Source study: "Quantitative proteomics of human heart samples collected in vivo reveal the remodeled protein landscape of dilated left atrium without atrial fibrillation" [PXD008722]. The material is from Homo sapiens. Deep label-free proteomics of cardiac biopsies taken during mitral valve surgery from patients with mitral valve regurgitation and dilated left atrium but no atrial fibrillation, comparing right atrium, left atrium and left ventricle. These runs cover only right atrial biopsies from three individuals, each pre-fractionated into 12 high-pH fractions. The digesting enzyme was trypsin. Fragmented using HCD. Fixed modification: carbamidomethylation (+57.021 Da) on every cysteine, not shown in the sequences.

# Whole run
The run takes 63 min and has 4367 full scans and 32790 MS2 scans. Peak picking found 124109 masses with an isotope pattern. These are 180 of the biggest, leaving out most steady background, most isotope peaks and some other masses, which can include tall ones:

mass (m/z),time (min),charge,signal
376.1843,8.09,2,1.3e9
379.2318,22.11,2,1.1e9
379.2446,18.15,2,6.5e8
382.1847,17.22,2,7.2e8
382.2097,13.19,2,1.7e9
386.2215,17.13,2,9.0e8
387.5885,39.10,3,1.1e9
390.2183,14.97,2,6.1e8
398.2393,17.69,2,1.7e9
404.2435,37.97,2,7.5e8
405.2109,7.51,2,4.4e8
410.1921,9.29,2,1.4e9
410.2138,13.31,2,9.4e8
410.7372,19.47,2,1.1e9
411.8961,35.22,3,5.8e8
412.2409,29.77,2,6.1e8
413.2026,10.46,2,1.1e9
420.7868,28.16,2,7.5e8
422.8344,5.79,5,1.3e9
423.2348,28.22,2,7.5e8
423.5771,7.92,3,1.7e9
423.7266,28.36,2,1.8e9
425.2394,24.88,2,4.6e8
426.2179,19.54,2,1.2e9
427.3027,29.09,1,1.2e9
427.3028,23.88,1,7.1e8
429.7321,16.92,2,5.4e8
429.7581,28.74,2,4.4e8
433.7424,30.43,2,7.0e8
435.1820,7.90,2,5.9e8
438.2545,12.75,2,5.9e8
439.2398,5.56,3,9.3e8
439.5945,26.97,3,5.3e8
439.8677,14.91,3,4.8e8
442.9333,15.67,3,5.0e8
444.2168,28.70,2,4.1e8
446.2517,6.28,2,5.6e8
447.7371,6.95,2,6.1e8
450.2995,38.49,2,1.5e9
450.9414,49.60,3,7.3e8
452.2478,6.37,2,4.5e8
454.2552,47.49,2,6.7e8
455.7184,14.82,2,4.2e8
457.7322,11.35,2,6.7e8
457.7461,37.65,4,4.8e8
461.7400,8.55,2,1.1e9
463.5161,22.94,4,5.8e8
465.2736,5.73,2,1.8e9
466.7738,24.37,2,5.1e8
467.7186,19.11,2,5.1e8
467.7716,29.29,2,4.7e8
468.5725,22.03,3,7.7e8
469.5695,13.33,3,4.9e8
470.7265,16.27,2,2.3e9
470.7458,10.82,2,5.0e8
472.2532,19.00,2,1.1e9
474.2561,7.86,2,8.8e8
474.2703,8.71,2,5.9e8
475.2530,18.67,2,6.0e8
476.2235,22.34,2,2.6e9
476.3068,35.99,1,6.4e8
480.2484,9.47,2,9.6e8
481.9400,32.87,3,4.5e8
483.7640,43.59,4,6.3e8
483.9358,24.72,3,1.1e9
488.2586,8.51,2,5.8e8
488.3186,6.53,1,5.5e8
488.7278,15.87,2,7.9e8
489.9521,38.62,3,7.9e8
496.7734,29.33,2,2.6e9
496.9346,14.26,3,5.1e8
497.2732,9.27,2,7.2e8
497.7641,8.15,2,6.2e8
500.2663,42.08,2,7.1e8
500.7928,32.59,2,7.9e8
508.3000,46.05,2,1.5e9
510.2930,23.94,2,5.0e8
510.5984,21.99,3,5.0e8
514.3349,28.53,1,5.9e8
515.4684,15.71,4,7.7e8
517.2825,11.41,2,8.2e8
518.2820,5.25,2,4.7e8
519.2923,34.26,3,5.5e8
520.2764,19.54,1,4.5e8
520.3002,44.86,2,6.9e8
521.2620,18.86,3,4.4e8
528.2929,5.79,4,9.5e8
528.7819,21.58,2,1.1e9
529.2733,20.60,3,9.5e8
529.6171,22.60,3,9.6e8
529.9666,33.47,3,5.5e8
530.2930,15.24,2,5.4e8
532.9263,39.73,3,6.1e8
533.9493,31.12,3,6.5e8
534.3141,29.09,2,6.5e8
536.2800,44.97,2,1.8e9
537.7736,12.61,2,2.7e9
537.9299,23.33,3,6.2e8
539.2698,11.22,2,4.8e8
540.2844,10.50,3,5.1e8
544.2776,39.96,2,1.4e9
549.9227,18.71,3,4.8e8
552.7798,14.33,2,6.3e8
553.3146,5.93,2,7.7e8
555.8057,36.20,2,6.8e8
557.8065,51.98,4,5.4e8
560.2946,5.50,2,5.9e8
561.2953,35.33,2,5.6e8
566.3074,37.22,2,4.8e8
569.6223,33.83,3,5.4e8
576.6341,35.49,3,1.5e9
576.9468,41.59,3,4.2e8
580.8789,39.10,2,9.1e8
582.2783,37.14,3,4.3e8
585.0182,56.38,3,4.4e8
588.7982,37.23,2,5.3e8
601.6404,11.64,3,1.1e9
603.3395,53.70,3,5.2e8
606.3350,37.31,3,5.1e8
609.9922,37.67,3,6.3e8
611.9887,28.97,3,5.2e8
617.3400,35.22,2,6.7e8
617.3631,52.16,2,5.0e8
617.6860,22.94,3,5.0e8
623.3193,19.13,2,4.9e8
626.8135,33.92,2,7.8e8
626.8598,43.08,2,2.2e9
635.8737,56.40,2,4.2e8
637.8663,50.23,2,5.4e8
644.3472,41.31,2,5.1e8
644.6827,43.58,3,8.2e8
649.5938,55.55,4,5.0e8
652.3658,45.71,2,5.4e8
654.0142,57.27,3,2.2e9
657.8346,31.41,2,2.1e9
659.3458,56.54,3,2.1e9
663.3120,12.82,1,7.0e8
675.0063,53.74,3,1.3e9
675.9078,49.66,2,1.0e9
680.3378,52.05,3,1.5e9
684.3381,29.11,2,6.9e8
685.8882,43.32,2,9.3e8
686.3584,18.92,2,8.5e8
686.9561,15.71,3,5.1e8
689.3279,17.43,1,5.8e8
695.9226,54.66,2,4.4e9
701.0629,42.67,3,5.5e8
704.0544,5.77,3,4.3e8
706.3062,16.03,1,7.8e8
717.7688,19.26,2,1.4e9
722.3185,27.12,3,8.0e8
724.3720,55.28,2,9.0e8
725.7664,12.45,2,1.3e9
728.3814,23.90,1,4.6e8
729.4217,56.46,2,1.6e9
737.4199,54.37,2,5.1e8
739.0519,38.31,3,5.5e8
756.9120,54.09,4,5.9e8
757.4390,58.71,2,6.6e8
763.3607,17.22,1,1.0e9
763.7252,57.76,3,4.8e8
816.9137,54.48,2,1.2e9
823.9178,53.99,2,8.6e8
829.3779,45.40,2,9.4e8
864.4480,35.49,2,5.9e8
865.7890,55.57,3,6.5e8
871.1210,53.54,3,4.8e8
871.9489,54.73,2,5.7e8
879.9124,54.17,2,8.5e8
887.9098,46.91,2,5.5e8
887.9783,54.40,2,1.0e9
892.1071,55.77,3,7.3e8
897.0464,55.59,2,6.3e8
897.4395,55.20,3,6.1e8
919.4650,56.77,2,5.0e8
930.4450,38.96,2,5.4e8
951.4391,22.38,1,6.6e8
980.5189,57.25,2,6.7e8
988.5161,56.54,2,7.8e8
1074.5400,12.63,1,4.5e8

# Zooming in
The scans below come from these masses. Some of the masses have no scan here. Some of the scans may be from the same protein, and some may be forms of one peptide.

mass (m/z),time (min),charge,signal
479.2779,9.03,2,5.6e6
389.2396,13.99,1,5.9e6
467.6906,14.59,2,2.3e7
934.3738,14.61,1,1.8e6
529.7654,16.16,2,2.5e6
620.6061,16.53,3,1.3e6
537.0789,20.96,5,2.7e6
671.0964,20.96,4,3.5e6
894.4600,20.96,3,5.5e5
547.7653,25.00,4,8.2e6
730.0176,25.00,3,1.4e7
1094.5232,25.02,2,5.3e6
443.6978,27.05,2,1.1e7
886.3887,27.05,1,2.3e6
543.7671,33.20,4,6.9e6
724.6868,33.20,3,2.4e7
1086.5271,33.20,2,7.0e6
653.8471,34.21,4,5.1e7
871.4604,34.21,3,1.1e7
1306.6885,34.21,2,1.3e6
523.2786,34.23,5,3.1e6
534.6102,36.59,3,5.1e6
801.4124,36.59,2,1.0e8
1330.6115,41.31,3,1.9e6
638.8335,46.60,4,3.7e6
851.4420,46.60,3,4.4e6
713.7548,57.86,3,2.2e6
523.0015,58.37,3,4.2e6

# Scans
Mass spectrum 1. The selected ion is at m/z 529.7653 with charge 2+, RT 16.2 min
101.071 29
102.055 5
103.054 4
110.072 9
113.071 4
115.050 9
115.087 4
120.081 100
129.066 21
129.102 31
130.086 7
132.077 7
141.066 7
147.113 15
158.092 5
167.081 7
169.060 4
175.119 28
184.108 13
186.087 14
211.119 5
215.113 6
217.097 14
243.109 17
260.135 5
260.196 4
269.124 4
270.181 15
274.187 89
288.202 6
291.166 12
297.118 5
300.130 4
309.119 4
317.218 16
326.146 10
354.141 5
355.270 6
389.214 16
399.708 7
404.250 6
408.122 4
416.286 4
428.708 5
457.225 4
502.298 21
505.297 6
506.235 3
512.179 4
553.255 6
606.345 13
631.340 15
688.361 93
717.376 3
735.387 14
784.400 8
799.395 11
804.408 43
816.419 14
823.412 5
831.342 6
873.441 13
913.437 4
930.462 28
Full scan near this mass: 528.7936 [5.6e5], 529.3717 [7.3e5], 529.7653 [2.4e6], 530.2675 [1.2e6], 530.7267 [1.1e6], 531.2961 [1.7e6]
Proposed sequence: GAGGQGQ[Deamidated]LDVR (high)
Peak identities:
101.071 29 a2
102.055 5 unassigned
103.054 4 unassigned
110.072 9 unassigned
113.071 4 unassigned
115.050 9 GG internal
115.087 4 unassigned
120.081 100 unassigned
129.066 21 b2
129.102 31 unassigned
130.086 7 unassigned
132.077 7 unassigned
141.066 7 unassigned
147.113 15 unassigned
158.092 5 a3
167.081 7 unassigned
169.060 4 unassigned
175.119 28 y1
184.108 13 unassigned
186.087 14 b3
211.119 5 unassigned
215.113 6 a4
217.097 14 unassigned
243.109 17 b4
260.135 5 unassigned
260.196 4 unassigned
269.124 4 unassigned
270.181 15 unassigned
274.187 89 y2
288.202 6 unassigned
291.166 12 unassigned
297.118 5 unassigned
300.130 4 GGQG internal
309.119 4 unassigned
317.218 16 unassigned
326.146 10 unassigned
354.141 5 b5-NH3
355.270 6 unassigned
389.214 16 y3
399.708 7 y7-H2O 2+
404.250 6 unassigned
408.122 4 unassigned
416.286 4 unassigned
428.708 5 y8-NH3 2+
457.225 4 y9-NH3 2+
502.298 21 y4
505.297 6 unassigned
506.235 3 unassigned
512.179 4 unassigned
553.255 6 unassigned
606.345 13 unassigned
631.340 15 y5
688.361 93 y6
717.376 3 unassigned
735.387 14 unassigned
784.400 8 unassigned
799.395 11 y7-NH3
804.408 43 unassigned
816.419 14 y7
823.412 5 unassigned
831.342 6 unassigned
873.441 13 y8
913.437 4 y9-NH3
930.462 28 y9

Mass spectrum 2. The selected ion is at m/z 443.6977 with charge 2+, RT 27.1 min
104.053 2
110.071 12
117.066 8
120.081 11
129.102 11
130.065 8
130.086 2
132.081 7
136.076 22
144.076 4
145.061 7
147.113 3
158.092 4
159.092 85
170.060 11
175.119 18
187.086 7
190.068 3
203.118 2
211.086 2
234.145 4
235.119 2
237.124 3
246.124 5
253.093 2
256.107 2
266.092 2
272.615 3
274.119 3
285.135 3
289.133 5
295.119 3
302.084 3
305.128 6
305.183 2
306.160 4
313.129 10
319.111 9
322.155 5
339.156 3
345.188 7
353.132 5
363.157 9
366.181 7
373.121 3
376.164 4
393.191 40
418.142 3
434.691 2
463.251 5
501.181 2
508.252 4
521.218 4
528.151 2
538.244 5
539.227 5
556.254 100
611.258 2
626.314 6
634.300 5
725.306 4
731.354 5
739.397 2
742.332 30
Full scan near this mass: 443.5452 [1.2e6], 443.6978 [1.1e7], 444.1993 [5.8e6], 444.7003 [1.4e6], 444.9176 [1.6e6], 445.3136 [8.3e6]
Proposed sequence: GSWYSMR (high)
Peak identities:
104.053 2 immonium M
110.071 12 unassigned
117.066 8 a2
120.081 11 unassigned
129.102 11 unassigned
130.065 8 unassigned
130.086 2 unassigned
132.081 7 unassigned
136.076 22 immonium Y
144.076 4 unassigned
145.061 7 b2
147.113 3 unassigned
158.092 4 y1-NH3
159.092 85 immonium W
170.060 11 unassigned
175.119 18 y1
187.086 7 unassigned
190.068 3 unassigned
203.118 2 unassigned
211.086 2 unassigned
234.145 4 unassigned
235.119 2 unassigned
237.124 3 unassigned
246.124 5 SW-CO internal
253.093 2 unassigned
256.107 2 SW-H2O internal
266.092 2 unassigned
272.615 3 unassigned
274.119 3 SW internal
285.135 3 unassigned
289.133 5 y2-NH3
295.119 3 unassigned
302.084 3 unassigned
305.128 6 unassigned
305.183 2 unassigned
306.160 4 y2
313.129 10 b3-H2O
319.111 9 unassigned
322.155 5 unassigned
339.156 3 unassigned
345.188 7 unassigned
353.132 5 unassigned
363.157 9 y5-NH3 2+
366.181 7 unassigned
373.121 3 unassigned
376.164 4 y3-NH3
393.191 40 y3
418.142 3 unassigned
434.691 2 parent-H2O 2+
463.251 5 unassigned
501.181 2 unassigned
508.252 4 unassigned
521.218 4 unassigned
528.151 2 unassigned
538.244 5 y4-H2O
539.227 5 y4-NH3
556.254 100 y4
611.258 2 unassigned
626.314 6 unassigned
634.300 5 unassigned
725.306 4 y5-NH3
731.354 5 unassigned
739.397 2 unassigned
742.332 30 y5

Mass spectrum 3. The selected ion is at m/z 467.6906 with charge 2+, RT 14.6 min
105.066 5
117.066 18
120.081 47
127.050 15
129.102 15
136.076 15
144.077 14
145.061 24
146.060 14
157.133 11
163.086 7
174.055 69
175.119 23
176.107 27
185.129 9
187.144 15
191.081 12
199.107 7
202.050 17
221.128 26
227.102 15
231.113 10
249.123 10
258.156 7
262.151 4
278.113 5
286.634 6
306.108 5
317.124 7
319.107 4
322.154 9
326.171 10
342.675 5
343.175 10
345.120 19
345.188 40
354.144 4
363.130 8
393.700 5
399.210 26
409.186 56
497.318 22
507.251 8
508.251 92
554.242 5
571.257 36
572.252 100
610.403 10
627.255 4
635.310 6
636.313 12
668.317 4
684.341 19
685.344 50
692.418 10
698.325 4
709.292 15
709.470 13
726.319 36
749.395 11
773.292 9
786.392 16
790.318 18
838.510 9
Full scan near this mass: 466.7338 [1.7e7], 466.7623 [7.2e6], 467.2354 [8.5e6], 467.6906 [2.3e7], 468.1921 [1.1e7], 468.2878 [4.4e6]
Relative to scan 2, this peptide measures about 47.99 Da heavier. Recurring here: that scan's b2 and y1. Moved by the same mass: scan 2's y5 to 790.318.
Proposed sequence: GSW[Dioxidation]YSM[Oxidation]R (fairly high)
Peak identities:
105.066 5 unassigned
117.066 18 a2
120.081 47 unassigned
127.050 15 b2-H2O
129.102 15 unassigned
136.076 15 immonium Y
144.077 14 unassigned
145.061 24 b2
146.060 14 unassigned
157.133 11 unassigned
163.086 7 unassigned
174.055 69 unassigned
175.119 23 y1
176.107 27 unassigned
185.129 9 unassigned
187.144 15 unassigned
191.081 12 unassigned
199.107 7 unassigned
202.050 17 unassigned
221.128 26 unassigned
227.102 15 unassigned
231.113 10 unassigned
249.123 10 unassigned
258.156 7 y2-CH4SO
262.151 4 unassigned
278.113 5 y4-NH3 2+
286.634 6 unassigned
306.108 5 unassigned
317.124 7 unassigned
319.107 4 unassigned
322.154 9 y2
326.171 10 unassigned
342.675 5 unassigned
343.175 10 unassigned
345.120 19 b3-H2O
345.188 40 y3-CH4SO
354.144 4 unassigned
363.130 8 b3
393.700 5 unassigned
399.210 26 unassigned
409.186 56 y3
497.318 22 unassigned
507.251 8 unassigned
508.251 92 y4-CH4SO
554.242 5 y4-H2O
571.257 36 unassigned
572.252 100 y4
610.403 10 unassigned
627.255 4 unassigned
635.310 6 unassigned
636.313 12 unassigned
668.317 4 unassigned
684.341 19 unassigned
685.344 50 unassigned
692.418 10 unassigned
698.325 4 unassigned
709.292 15 unassigned
709.470 13 unassigned
726.319 36 y5-CH4SO
749.395 11 unassigned
773.292 9 y5-NH3
786.392 16 unassigned
790.318 18 y5
838.510 9 unassigned

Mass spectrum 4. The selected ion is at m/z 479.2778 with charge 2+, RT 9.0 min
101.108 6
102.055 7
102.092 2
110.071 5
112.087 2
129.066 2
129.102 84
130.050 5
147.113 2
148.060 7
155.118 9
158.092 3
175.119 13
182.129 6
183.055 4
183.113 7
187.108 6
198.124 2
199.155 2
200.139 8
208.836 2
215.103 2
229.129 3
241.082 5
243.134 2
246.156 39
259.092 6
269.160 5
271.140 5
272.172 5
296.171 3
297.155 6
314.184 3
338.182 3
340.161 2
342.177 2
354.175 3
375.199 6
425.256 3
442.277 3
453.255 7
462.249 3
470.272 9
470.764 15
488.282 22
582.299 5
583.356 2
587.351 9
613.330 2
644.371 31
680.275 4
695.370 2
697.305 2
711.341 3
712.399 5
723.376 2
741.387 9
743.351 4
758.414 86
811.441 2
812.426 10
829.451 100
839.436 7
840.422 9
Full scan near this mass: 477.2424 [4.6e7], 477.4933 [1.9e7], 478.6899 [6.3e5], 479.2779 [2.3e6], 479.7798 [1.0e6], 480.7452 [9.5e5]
Proposed sequence: KANGVLEAR (high)
Peak identities:
101.108 6 a1
102.055 7 immonium E
102.092 2 unassigned
110.071 5 unassigned
112.087 2 immonium R-NH3
129.066 2 unassigned
129.102 84 unassigned
130.050 5 unassigned
147.113 2 unassigned
148.060 7 unassigned
155.118 9 unassigned
158.092 3 y1-NH3
175.119 13 y1
182.129 6 b2-H2O
183.055 4 unassigned
183.113 7 b2-NH3
187.108 6 unassigned
198.124 2 unassigned
199.155 2 unassigned
200.139 8 b2
208.836 2 unassigned
215.103 2 unassigned
229.129 3 y2-NH3
241.082 5 unassigned
243.134 2 LE internal
246.156 39 y2
259.092 6 unassigned
269.160 5 unassigned
271.140 5 NGV internal
272.172 5 unassigned
296.171 3 b3-H2O
297.155 6 b3-NH3
314.184 3 b3
338.182 3 unassigned
340.161 2 unassigned
342.177 2 ANGV internal
354.175 3 b4-NH3
375.199 6 y3
425.256 3 unassigned
442.277 3 a5
453.255 7 unassigned
462.249 3 unassigned
470.272 9 b5
470.764 15 parent-NH3 2+
488.282 22 y4
582.299 5 unassigned
583.356 2 b6
587.351 9 y5
613.330 2 unassigned
644.371 31 y6
680.275 4 unassigned
695.370 2 b7-NH3
697.305 2 unassigned
711.341 3 unassigned
712.399 5 b7
723.376 2 unassigned
741.387 9 y7-NH3
743.351 4 unassigned
758.414 86 y7
811.441 2 y8-H2O
812.426 10 y8-NH3
829.451 100 y8
839.436 7 unassigned
840.422 9 unassigned

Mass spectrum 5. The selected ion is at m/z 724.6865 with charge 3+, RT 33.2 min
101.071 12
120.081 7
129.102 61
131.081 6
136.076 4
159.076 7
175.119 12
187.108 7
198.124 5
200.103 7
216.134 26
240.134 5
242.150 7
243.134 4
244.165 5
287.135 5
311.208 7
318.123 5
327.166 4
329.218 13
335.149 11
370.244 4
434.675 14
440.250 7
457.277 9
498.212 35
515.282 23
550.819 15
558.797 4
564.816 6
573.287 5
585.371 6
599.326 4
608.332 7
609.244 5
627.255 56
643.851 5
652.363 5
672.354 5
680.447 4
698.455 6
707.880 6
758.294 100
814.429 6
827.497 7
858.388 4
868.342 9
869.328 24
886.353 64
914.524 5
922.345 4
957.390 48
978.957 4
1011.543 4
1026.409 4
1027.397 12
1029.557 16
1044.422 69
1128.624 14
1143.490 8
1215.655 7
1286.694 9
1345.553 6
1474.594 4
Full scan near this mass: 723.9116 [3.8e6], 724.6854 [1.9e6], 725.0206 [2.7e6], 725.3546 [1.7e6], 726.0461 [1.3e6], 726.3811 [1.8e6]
Proposed sequence: SKIQKLESDVSAQMEYCR (high)
Peak identities:
101.071 12 immonium Q
120.081 7 unassigned
129.102 61 unassigned
131.081 6 SA-CO internal
136.076 4 immonium Y
159.076 7 SA internal
175.119 12 y1
187.108 7 VS internal
198.124 5 b2-H2O
200.103 7 AQ internal
216.134 26 b2
240.134 5 unassigned
242.150 7 IQ internal
243.134 4 LE internal
244.165 5 unassigned
287.135 5 SAQ internal
311.208 7 b3-H2O
318.123 5 y2-NH3
327.166 4 unassigned
329.218 13 b3
335.149 11 y2
370.244 4 KIQ internal
434.675 14 y6-H2O 2+
440.250 7 b4-NH3
457.277 9 b4
498.212 35 y3
515.282 23 b9 2+
550.819 15 unassigned
558.797 4 unassigned
564.816 6 b10 2+
573.287 5 unassigned
585.371 6 b5
599.326 4 b11-H2O 2+
608.332 7 b11 2+
609.244 5 y4-H2O
627.255 56 y4
643.851 5 b12 2+
652.363 5 unassigned
672.354 5 unassigned
680.447 4 b6-H2O
698.455 6 b6
707.880 6 b13 2+
758.294 100 y5
814.429 6 unassigned
827.497 7 b7
858.388 4 y14 2+
868.342 9 y6-H2O
869.328 24 y6-NH3
886.353 64 y6
914.524 5 b8
922.345 4 unassigned
957.390 48 y7
978.957 4 y16 2+
1011.543 4 b9-H2O
1026.409 4 y8-H2O
1027.397 12 y8-NH3
1029.557 16 b9
1044.422 69 y8
1128.624 14 b10
1143.490 8 y9
1215.655 7 b11
1286.694 9 b12
1345.553 6 y11
1474.594 4 y12

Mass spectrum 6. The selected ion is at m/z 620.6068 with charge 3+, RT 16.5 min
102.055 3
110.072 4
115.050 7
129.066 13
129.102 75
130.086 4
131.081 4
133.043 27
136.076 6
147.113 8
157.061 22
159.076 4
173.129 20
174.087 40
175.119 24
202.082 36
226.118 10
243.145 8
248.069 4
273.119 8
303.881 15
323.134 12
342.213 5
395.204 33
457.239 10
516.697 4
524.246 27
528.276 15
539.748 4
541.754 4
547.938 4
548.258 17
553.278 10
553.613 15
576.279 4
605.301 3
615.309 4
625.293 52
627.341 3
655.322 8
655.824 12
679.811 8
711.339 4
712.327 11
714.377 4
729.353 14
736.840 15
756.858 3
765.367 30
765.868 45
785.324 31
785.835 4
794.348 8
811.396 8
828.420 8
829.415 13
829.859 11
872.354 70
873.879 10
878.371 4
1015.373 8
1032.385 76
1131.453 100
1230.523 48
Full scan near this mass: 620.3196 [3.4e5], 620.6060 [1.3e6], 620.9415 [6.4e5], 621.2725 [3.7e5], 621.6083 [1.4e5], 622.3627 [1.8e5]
Proposed sequence: NSADNKVVCSCTEGYR (high)
Peak identities:
102.055 3 immonium E
110.072 4 unassigned
115.050 7 unassigned
129.066 13 unassigned
129.102 75 unassigned
130.086 4 unassigned
131.081 4 SA-CO internal
133.043 27 immonium C(cam)
136.076 6 immonium Y
147.113 8 unassigned
157.061 22 unassigned
159.076 4 SA internal
173.129 20 unassigned
174.087 40 a2
175.119 24 y1
202.082 36 b2
226.118 10 unassigned
243.145 8 NK internal
248.069 4 CS internal
273.119 8 b3
303.881 15 unassigned
323.134 12 unassigned
342.213 5 NKV internal
395.204 33 y3
457.239 10 DNKV internal
516.697 4 y8 2+
524.246 27 y4
528.276 15 unassigned
539.748 4 unassigned
541.754 4 unassigned
547.938 4 unassigned
548.258 17 unassigned
553.278 10 unassigned
553.613 15 unassigned
576.279 4 unassigned
605.301 3 unassigned
615.309 4 unassigned
625.293 52 y5
627.341 3 unassigned
655.322 8 unassigned
655.824 12 unassigned
679.811 8 y11 2+
711.339 4 b7-H2O
712.327 11 b7-NH3
714.377 4 unassigned
729.353 14 b7
736.840 15 y12 2+
756.858 3 unassigned
765.367 30 unassigned
765.868 45 unassigned
785.324 31 y6
785.835 4 y13-NH3 2+
794.348 8 y13 2+
811.396 8 b8-NH3
828.420 8 b8
829.415 13 unassigned
829.859 11 y14 2+
872.354 70 y7
873.879 10 unassigned
878.371 4 unassigned
1015.373 8 unassigned
1032.385 76 y8
1131.453 100 y9
1230.523 48 y10

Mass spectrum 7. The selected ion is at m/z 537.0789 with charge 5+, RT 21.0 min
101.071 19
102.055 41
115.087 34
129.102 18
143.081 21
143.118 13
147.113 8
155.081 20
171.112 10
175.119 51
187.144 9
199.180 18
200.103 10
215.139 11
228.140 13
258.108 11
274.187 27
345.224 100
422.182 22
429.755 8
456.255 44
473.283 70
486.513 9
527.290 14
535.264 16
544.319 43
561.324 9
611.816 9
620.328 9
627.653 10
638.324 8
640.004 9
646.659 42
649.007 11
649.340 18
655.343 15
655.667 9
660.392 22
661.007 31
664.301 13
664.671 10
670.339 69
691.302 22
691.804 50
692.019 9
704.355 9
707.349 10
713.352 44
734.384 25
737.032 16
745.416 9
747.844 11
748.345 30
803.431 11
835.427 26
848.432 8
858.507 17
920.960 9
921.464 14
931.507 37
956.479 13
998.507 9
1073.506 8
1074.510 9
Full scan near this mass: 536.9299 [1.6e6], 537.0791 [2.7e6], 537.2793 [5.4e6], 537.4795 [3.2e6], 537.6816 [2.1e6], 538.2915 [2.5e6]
Proposed sequence: M[Oxidation]TSPSRRPIPCKLEPGGGAEAQAVR (fairly high)
Peak identities:
101.071 19 immonium Q
102.055 41 immonium E
115.087 34 unassigned
129.102 18 unassigned
143.081 21 unassigned
143.118 13 AV-CO internal
147.113 8 unassigned
155.081 20 PG internal
171.112 10 AV internal
175.119 51 y1
187.144 9 unassigned
199.180 18 unassigned
200.103 10 AQ internal
215.139 11 unassigned
228.140 13 unassigned
258.108 11 GAE internal
274.187 27 y2
345.224 100 y3
422.182 22 unassigned
429.755 8 unassigned
456.255 44 y4-NH3
473.283 70 y4
486.513 9 unassigned
527.290 14 y5-NH3
535.264 16 unassigned
544.319 43 y5
561.324 9 unassigned
611.816 9 unassigned
620.328 9 unassigned
627.653 10 b17 3+
638.324 8 unassigned
640.004 9 unassigned
646.659 42 b18 3+
649.007 11 unassigned
649.340 18 unassigned
655.343 15 unassigned
655.667 9 unassigned
660.392 22 unassigned
661.007 31 unassigned
664.301 13 unassigned
664.671 10 unassigned
670.339 69 b19 3+
691.302 22 unassigned
691.804 50 unassigned
692.019 9 unassigned
704.355 9 unassigned
707.349 10 unassigned
713.352 44 b20 3+
734.384 25 unassigned
737.032 16 b21 3+
745.416 9 unassigned
747.844 11 unassigned
748.345 30 unassigned
803.431 11 unassigned
835.427 26 b14 2+
848.432 8 unassigned
858.507 17 unassigned
920.960 9 unassigned
921.464 14 unassigned
931.507 37 unassigned
956.479 13 unassigned
998.507 9 unassigned
1073.506 8 unassigned
1074.510 9 unassigned

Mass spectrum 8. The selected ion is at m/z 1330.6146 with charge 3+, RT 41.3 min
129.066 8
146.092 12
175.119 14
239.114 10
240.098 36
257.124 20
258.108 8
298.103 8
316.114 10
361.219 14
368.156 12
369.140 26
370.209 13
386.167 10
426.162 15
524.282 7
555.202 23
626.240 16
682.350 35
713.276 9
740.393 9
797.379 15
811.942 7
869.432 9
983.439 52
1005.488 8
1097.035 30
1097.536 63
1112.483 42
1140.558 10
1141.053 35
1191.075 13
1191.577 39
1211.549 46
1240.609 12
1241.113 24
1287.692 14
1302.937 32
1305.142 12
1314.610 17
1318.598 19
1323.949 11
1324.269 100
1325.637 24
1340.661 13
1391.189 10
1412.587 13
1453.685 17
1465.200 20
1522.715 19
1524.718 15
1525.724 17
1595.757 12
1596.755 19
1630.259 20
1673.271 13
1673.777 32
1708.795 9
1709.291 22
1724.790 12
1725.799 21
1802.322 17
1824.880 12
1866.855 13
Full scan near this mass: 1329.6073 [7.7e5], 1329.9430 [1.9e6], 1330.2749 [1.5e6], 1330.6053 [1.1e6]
Proposed sequence: QQEGEASSQDM[Oxidation]TAQ[Deamidated]VTSPSGKVEAAEIVEGEDSAYSVR isolated at M+2 (medium); alternatively QQEGEASSQDM[Oxidation]TAQVTSPSGKVEAAEIVEGEDSAYSVR isolated at M+3 (very low)
Either deamidation, or the instrument picked a heavier isotope.
Peak identities under the best match:
129.066 8 unassigned
146.092 12 unassigned
175.119 14 y1
239.114 10 b2-H2O
240.098 36 b2-NH3
257.124 20 b2
258.108 8 QE internal
298.103 8 EGE-H2O internal
316.114 10 EGE internal
361.219 14 y3
368.156 12 b3-H2O
369.140 26 b3-NH3
370.209 13 PSGK internal
386.167 10 b3
426.162 15 b4-NH3
524.282 7 y4
555.202 23 b5-NH3
626.240 16 b6-NH3
682.350 35 y6
713.276 9 b7-NH3
740.393 9 unassigned
797.379 15 y7
811.942 7 unassigned
869.432 9 unassigned
983.439 52 y9
1005.488 8 unassigned
1097.035 30 y21 2+
1097.536 63 y21 2+ isotope
1112.483 42 y10
1140.558 10 y22 2+
1141.053 35 y22 2+ isotope
1191.075 13 y23 2+
1191.577 39 y23 2+ isotope
1211.549 46 y11
1240.609 12 y24 2+
1241.113 24 y24 2+ isotope
1287.692 14 unassigned
1302.937 32 unassigned
1305.142 12 y25 2+
1314.610 17 unassigned
1318.598 19 unassigned
1323.949 11 unassigned
1324.269 100 parent-NH3 3+
1325.637 24 unassigned
1340.661 13 y26 2+
1391.189 10 y27 2+
1412.587 13 unassigned
1453.685 17 y13
1465.200 20 unassigned
1522.715 19 unassigned
1524.718 15 y14
1525.724 17 y14 isotope
1595.757 12 y15
1596.755 19 y15 isotope
1630.259 20 unassigned
1673.271 13 y32 2+
1673.777 32 y32 2+ isotope
1708.795 9 y33 2+
1709.291 22 y33 2+ isotope
1724.790 12 y16
1725.799 21 y16 isotope
1802.322 17 unassigned
1824.880 12 unassigned
1866.855 13 unassigned

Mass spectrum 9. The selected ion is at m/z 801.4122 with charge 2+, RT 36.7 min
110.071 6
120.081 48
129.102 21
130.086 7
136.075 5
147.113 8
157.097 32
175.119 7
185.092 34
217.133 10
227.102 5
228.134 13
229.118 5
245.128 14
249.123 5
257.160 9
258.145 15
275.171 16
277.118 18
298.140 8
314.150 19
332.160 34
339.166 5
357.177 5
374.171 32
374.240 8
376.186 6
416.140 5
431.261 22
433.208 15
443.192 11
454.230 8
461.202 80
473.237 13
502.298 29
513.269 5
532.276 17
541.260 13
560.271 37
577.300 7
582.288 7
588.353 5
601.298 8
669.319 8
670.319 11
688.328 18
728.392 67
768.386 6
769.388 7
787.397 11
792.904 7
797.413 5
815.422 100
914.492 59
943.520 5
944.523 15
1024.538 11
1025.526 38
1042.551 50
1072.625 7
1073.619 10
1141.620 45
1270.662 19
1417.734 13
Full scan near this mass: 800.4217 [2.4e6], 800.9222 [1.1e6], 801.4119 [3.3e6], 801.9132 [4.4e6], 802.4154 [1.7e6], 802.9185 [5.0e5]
Proposed sequence: SPFEVQVSPEAGVQK (high)
Peak identities:
110.071 6 unassigned
120.081 48 immonium F
129.102 21 y1-H2O
130.086 7 y1-NH3
136.075 5 unassigned
147.113 8 y1
157.097 32 a2
175.119 7 unassigned
185.092 34 b2
217.133 10 PF-CO internal
227.102 5 PE internal
228.134 13 VQ internal
229.118 5 EV internal
245.128 14 PF internal
249.123 5 FE-CO internal
257.160 9 y2-H2O
258.145 15 y2-NH3
275.171 16 y2
277.118 18 FE internal
298.140 8 PEA internal
314.150 19 b3-H2O
332.160 34 b3
339.166 5 EVQ-H2O internal
357.177 5 EVQ internal
374.171 32 PFE internal
374.240 8 y3
376.186 6 FEV internal
416.140 5 unassigned
431.261 22 y4
433.208 15 a4
443.192 11 b4-H2O
454.230 8 PEAGV internal
461.202 80 b4
473.237 13 PFEV internal
502.298 29 y5
513.269 5 y10-NH3 2+
532.276 17 a5
541.260 13 unassigned
560.271 37 b5
577.300 7 unassigned
582.288 7 PEAGVQ internal
588.353 5 unassigned
601.298 8 PFEVQ internal
669.319 8 unassigned
670.319 11 b6-H2O
688.328 18 b6
728.392 67 y7
768.386 6 unassigned
769.388 7 b7-H2O
787.397 11 b7
792.904 7 parent-NH3 2+
797.413 5 y8-H2O
815.422 100 y8
914.492 59 y9
943.520 5 unassigned
944.523 15 unassigned
1024.538 11 y10-H2O
1025.526 38 y10-NH3
1042.551 50 y10
1072.625 7 unassigned
1073.619 10 unassigned
1141.620 45 y11
1270.662 19 y12
1417.734 13 y13

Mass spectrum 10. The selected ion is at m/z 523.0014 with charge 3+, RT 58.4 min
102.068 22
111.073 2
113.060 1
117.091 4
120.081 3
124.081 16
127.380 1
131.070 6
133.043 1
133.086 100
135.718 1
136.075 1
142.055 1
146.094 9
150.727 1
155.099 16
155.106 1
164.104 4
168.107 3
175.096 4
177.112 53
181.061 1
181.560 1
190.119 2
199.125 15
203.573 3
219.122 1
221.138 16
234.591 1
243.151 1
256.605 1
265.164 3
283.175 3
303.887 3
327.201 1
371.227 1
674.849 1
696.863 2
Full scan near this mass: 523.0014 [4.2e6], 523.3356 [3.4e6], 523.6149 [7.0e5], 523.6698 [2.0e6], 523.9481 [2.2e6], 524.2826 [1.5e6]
Proposed sequence: unknown

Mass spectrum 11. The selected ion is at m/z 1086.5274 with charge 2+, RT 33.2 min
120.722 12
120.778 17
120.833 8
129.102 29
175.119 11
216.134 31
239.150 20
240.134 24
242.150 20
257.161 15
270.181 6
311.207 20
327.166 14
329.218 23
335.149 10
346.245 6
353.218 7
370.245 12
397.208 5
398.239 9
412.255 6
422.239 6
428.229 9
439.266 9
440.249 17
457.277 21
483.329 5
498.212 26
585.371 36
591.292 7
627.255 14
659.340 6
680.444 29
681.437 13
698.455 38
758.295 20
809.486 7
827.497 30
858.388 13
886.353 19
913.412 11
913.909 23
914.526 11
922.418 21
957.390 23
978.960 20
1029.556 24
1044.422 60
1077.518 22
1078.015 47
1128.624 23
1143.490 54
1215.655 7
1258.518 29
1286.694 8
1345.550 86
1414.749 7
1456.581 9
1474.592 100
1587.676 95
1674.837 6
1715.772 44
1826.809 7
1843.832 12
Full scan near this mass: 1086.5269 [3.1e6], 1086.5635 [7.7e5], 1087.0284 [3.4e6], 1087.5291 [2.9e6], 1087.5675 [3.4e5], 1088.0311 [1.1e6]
Same neutral mass as scan 5, at another charge and at about the same time. Recurring here: that scan's y6, y7, y8, y9, y11, y12, y14 2+ and y16 2+.
Proposed sequence: SKIQKLESDVSAQMEYCR (high)
Peak identities:
120.722 12 unassigned
120.778 17 unassigned
120.833 8 unassigned
129.102 29 unassigned
175.119 11 y1
216.134 31 b2
239.150 20 unassigned
240.134 24 unassigned
242.150 20 IQ internal
257.161 15 QK internal
270.181 6 unassigned
311.207 20 b3-H2O
327.166 14 unassigned
329.218 23 b3
335.149 10 y2
346.245 6 unassigned
353.218 7 unassigned
370.245 12 KIQ internal
397.208 5 unassigned
398.239 9 unassigned
412.255 6 unassigned
422.239 6 unassigned
428.229 9 unassigned
439.266 9 b4-H2O
440.249 17 b4-NH3
457.277 21 b4
483.329 5 IQKL internal
498.212 26 y3
585.371 36 b5
591.292 7 unassigned
627.255 14 y4
659.340 6 unassigned
680.444 29 b6-H2O
681.437 13 unassigned
698.455 38 b6
758.295 20 y5
809.486 7 b7-H2O
827.497 30 b7
858.388 13 y14 2+
886.353 19 y6
913.412 11 y15-H2O 2+
913.909 23 y15-NH3 2+
914.526 11 b8
922.418 21 y15 2+
957.390 23 y7
978.960 20 y16 2+
1029.556 24 b9
1044.422 60 y8
1077.518 22 parent-H2O 2+
1078.015 47 parent-NH3 2+
1128.624 23 b10
1143.490 54 y9
1215.655 7 b11
1258.518 29 y10
1286.694 8 b12
1345.550 86 y11
1414.749 7 b13
1456.581 9 y12-H2O
1474.592 100 y12
1587.676 95 y13
1674.837 6 b15
1715.772 44 y14
1826.809 7 y15-NH3
1843.832 12 y15

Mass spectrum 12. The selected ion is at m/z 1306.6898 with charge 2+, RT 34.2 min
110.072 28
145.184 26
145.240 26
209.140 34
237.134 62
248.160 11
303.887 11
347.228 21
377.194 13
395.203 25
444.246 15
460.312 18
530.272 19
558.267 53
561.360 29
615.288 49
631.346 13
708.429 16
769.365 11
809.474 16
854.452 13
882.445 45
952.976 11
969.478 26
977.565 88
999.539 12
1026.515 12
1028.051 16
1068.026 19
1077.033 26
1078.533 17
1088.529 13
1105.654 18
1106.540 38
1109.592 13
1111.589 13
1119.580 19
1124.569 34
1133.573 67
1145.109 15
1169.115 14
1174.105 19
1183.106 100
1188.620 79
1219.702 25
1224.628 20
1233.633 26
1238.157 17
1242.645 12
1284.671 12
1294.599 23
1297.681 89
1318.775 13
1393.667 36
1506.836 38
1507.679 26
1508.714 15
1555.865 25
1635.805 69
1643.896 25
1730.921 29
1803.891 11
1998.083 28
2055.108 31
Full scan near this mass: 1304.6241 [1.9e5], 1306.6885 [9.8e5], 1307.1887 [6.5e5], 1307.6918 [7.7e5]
Proposed sequence: HVSAYGPGLSHGMVNKPATFTIVTK (high)
Peak identities:
110.072 28 immonium H
145.184 26 unassigned
145.240 26 unassigned
209.140 34 a2
237.134 62 b2
248.160 11 y2
303.887 11 unassigned
347.228 21 y3
377.194 13 b4-H2O
395.203 25 b4
444.246 15 unassigned
460.312 18 y4
530.272 19 a5
558.267 53 b5
561.360 29 y5
615.288 49 b6
631.346 13 PATFTI internal
708.429 16 y6
769.365 11 b8
809.474 16 y7
854.452 13 a9
882.445 45 b9
952.976 11 b19 2+
969.478 26 b10
977.565 88 y9
999.539 12 y19 2+
1026.515 12 b20 2+
1028.051 16 y20 2+
1068.026 19 b21-H2O 2+
1077.033 26 b21 2+
1078.533 17 unassigned
1088.529 13 b11-H2O
1105.654 18 y10
1106.540 38 b11
1109.592 13 y21 2+
1111.589 13 unassigned
1119.580 19 unassigned
1124.569 34 b22-H2O 2+
1133.573 67 b22 2+
1145.109 15 y22 2+
1169.115 14 unassigned
1174.105 19 b23-H2O 2+
1183.106 100 b23 2+
1188.620 79 y23 2+
1219.702 25 y11
1224.628 20 b24-H2O 2+
1233.633 26 b24 2+
1238.157 17 y24 2+
1242.645 12 unassigned
1284.671 12 unassigned
1294.599 23 b13
1297.681 89 parent-H2O 2+
1318.775 13 y12
1393.667 36 b14
1506.836 38 y14
1507.679 26 unassigned
1508.714 15 unassigned
1555.865 25 unassigned
1635.805 69 b16
1643.896 25 y15
1730.921 29 y16
1803.891 11 b18
1998.083 28 y19
2055.108 31 y20

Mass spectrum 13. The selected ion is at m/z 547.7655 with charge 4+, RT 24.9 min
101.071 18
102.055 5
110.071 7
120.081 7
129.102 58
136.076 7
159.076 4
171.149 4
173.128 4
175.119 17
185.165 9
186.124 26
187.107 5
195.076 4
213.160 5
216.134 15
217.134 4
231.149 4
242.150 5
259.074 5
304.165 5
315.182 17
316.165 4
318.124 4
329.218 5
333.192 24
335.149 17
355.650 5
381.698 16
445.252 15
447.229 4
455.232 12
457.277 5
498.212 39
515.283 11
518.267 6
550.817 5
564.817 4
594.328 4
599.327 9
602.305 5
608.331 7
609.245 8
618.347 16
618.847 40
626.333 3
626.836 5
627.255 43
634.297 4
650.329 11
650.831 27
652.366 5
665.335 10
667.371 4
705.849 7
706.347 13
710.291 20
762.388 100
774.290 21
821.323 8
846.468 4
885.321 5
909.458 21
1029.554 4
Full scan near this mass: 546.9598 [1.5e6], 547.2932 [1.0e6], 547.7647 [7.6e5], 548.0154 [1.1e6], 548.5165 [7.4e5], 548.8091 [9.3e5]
Against scan 11, this peptide measures about 15.99 Da heavier. The peaks in common include scan 11's b2, b3, b4, b9, y1, y2, y3 and y4. Moved by the same mass: that scan's y5 to 774.290.
Proposed sequence: SKIQKLESDVSAQM[Oxidation]EYCR (high)
Peak identities:
101.071 18 immonium Q
102.055 5 immonium E
110.071 7 unassigned
120.081 7 unassigned
129.102 58 unassigned
136.076 7 immonium Y
159.076 4 unassigned
171.149 4 unassigned
173.128 4 unassigned
175.119 17 y1
185.165 9 unassigned
186.124 26 unassigned
187.107 5 unassigned
195.076 4 unassigned
213.160 5 unassigned
216.134 15 b2
217.134 4 unassigned
231.149 4 unassigned
242.150 5 unassigned
259.074 5 unassigned
304.165 5 unassigned
315.182 17 unassigned
316.165 4 unassigned
318.124 4 y2-NH3
329.218 5 b3
333.192 24 unassigned
335.149 17 y2
355.650 5 unassigned
381.698 16 unassigned
445.252 15 unassigned
447.229 4 unassigned
455.232 12 unassigned
457.277 5 b4
498.212 39 y3
515.283 11 b9 2+
518.267 6 unassigned
550.817 5 unassigned
564.817 4 b10 2+
594.328 4 unassigned
599.327 9 b11-H2O 2+
602.305 5 unassigned
608.331 7 b11 2+
609.245 8 y4-H2O
618.347 16 unassigned
618.847 40 unassigned
626.333 3 unassigned
626.836 5 unassigned
627.255 43 y4
634.297 4 unassigned
650.329 11 unassigned
650.831 27 unassigned
652.366 5 unassigned
665.335 10 unassigned
667.371 4 unassigned
705.849 7 unassigned
706.347 13 unassigned
710.291 20 y5-CH4SO
762.388 100 unassigned
774.290 21 y5
821.323 8 unassigned
846.468 4 unassigned
885.321 5 y6-NH3
909.458 21 unassigned
1029.554 4 b9

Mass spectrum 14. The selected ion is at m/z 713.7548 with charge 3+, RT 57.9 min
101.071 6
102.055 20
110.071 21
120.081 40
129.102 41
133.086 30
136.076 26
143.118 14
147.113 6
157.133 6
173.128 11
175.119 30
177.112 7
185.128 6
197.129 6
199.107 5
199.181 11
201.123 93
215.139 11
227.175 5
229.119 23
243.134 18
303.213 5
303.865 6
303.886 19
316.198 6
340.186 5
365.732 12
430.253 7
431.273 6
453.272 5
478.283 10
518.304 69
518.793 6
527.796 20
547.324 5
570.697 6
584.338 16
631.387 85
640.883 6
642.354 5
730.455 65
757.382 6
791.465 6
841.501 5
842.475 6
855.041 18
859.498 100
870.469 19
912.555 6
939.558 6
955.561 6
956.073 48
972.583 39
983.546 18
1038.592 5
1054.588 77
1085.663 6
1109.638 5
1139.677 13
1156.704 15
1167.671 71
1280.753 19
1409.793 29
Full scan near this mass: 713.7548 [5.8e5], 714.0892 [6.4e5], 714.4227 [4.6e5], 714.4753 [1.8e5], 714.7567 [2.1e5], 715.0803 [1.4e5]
Proposed sequence: DLSDGLRLIALLEVLSQKR (high)
Peak identities:
101.071 6 immonium Q
102.055 20 immonium E
110.071 21 unassigned
120.081 40 unassigned
129.102 41 unassigned
133.086 30 unassigned
136.076 26 unassigned
143.118 14 unassigned
147.113 6 unassigned
157.133 6 IA-CO internal
173.128 11 unassigned
175.119 30 y1
177.112 7 unassigned
185.128 6 IA internal
197.129 6 unassigned
199.107 5 unassigned
199.181 11 LI-CO internal
201.123 93 a2
215.139 11 LE-CO internal
227.175 5 LI internal
229.119 23 b2
243.134 18 LE internal
303.213 5 y2
303.865 6 unassigned
303.886 19 unassigned
316.198 6 y5 2+
340.186 5 unassigned
365.732 12 y6 2+
430.253 7 y7 2+
431.273 6 y3
453.272 5 unassigned
478.283 10 y8-NH3 2+
518.304 69 y4
518.793 6 b10-H2O 2+
527.796 20 b10 2+
547.324 5 unassigned
570.697 6 unassigned
584.338 16 b11 2+
631.387 85 y5
640.883 6 b12 2+
642.354 5 unassigned
730.455 65 y6
757.382 6 b7
791.465 6 unassigned
841.501 5 unassigned
842.475 6 y7-NH3
855.041 18 y15 2+
859.498 100 y7
870.469 19 b8
912.555 6 y16 2+
939.558 6 unassigned
955.561 6 y8-NH3
956.073 48 y17 2+
972.583 39 y8
983.546 18 b9
1038.592 5 unassigned
1054.588 77 b10
1085.663 6 y9
1109.638 5 unassigned
1139.677 13 y10-NH3
1156.704 15 y10
1167.671 71 b11
1280.753 19 b12
1409.793 29 b13

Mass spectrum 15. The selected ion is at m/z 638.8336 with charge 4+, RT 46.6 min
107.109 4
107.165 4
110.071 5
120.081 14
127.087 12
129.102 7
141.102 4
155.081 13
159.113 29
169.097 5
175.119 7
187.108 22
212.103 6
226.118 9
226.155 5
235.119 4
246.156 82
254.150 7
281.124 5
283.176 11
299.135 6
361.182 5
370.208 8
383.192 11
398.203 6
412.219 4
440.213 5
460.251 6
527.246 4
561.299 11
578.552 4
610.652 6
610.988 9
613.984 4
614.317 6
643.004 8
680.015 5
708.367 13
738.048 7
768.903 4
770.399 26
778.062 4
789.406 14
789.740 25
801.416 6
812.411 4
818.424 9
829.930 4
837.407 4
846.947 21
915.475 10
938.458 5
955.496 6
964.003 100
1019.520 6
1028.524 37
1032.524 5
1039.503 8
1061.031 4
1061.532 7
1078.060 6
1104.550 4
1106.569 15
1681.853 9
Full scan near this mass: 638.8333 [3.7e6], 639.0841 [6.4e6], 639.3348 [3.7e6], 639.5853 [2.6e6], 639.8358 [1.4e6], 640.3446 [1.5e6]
Proposed sequence: VSGPGVEPHGVLREVTTEFTVDAR (high)
Peak identities:
107.109 4 unassigned
107.165 4 unassigned
110.071 5 immonium H
120.081 14 immonium F
127.087 12 GP-CO internal
129.102 7 unassigned
141.102 4 unassigned
155.081 13 GP internal
159.113 29 a2
169.097 5 b2-H2O
175.119 7 y1
187.108 22 b2
212.103 6 GPG internal
226.118 9 b3-H2O
226.155 5 unassigned
235.119 4 PH internal
246.156 82 y2
254.150 7 PGV internal
281.124 5 unassigned
283.176 11 unassigned
299.135 6 SGPG internal
361.182 5 y3
370.208 8 a5
383.192 11 PGVE internal
398.203 6 b5
412.219 4 unassigned
440.213 5 unassigned
460.251 6 y4
527.246 4 unassigned
561.299 11 y5
578.552 4 unassigned
610.652 6 y16 3+
610.988 9 y16 3+ isotope
613.984 4 unassigned
614.317 6 unassigned
643.004 8 y17 3+
680.015 5 unassigned
708.367 13 y6
738.048 7 y20 3+
768.903 4 y13 2+
770.399 26 y21 3+
778.062 4 unassigned
789.406 14 y22 3+
789.740 25 y22 3+ isotope
801.416 6 unassigned
812.411 4 unassigned
818.424 9 unassigned
829.930 4 unassigned
837.407 4 y7
846.947 21 y15 2+
915.475 10 y16 2+
938.458 5 y8
955.496 6 y17-NH3 2+
964.003 100 y17 2+
1019.520 6 y18-H2O 2+
1028.524 37 y18 2+
1032.524 5 unassigned
1039.503 8 y9
1061.031 4 unassigned
1061.532 7 unassigned
1078.060 6 y19 2+
1104.550 4 unassigned
1106.569 15 y20 2+
1681.853 9 unassigned

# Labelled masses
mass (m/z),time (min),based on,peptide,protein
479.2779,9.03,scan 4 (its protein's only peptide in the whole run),KANGVLEAR,SLC44A2 (rests on one peptide)
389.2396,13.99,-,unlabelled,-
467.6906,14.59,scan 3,GSW[Dioxidation]YSM[Oxidation]R,FGB
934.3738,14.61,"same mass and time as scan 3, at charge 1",GSW[Dioxidation]YSM[Oxidation]R,FGB
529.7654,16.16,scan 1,GAGGQGQ[Deamidated]LDVR,FLNC
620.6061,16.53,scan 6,NSADNKVVCSCTEGYR,F9
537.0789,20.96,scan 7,M[Oxidation]TSPSRRPIPCKLEPGGGAEAQAVR,FLNC
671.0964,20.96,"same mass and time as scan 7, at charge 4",M[Oxidation]TSPSRRPIPCKLEPGGGAEAQAVR,FLNC
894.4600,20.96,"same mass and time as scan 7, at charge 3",M[Oxidation]TSPSRRPIPCKLEPGGGAEAQAVR,FLNC
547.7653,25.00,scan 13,SKIQKLESDVSAQM[Oxidation]EYCR,FGB
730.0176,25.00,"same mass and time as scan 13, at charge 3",SKIQKLESDVSAQM[Oxidation]EYCR,FGB
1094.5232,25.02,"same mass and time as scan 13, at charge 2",SKIQKLESDVSAQM[Oxidation]EYCR,FGB
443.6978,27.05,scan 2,GSWYSMR,FGB
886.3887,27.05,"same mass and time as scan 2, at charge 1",GSWYSMR,FGB
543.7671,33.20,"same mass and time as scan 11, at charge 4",SKIQKLESDVSAQMEYCR,FGB
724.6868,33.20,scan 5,SKIQKLESDVSAQMEYCR,FGB
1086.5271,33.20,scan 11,SKIQKLESDVSAQMEYCR,FGB
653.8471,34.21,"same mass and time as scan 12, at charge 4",HVSAYGPGLSHGMVNKPATFTIVTK,FLNC
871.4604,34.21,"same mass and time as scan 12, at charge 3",HVSAYGPGLSHGMVNKPATFTIVTK,FLNC
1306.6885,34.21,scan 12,HVSAYGPGLSHGMVNKPATFTIVTK,FLNC
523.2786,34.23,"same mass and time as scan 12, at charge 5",HVSAYGPGLSHGMVNKPATFTIVTK,FLNC
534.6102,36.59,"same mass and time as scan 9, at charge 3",SPFEVQVSPEAGVQK,FLNC
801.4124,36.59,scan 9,SPFEVQVSPEAGVQK,FLNC
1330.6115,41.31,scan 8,QQEGEASSQDM[Oxidation]TAQ[Deamidated]VTSPSGKVEAAEIVEGEDSAYSVR isolated at M+2 (uncertain),FLNC
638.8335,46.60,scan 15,VSGPGVEPHGVLREVTTEFTVDAR,FLNC
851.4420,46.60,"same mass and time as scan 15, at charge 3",VSGPGVEPHGVLREVTTEFTVDAR,FLNC
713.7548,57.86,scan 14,DLSDGLRLIALLEVLSQKR,FLNC (or a close relative)
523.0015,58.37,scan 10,unlabelled,-

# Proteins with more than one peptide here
- Scans 1, 7, 8, 9, 12, 14 and 15: 7 peptides of Filamin-C (FLNC, Q14315). These scans cover residues 63-81, 559-573, 992-1027, 1255-1278, 1861-1885 and 2240-2277 of its 2725 residues. 1 of the peptides could also come from a close relative.
- Scans 2, 3, 5, 11 and 13: 2 peptides of Fibrinogen beta chain (FGB, P02675). These scans cover residues 207-224 and 472-478 of its 491 residues.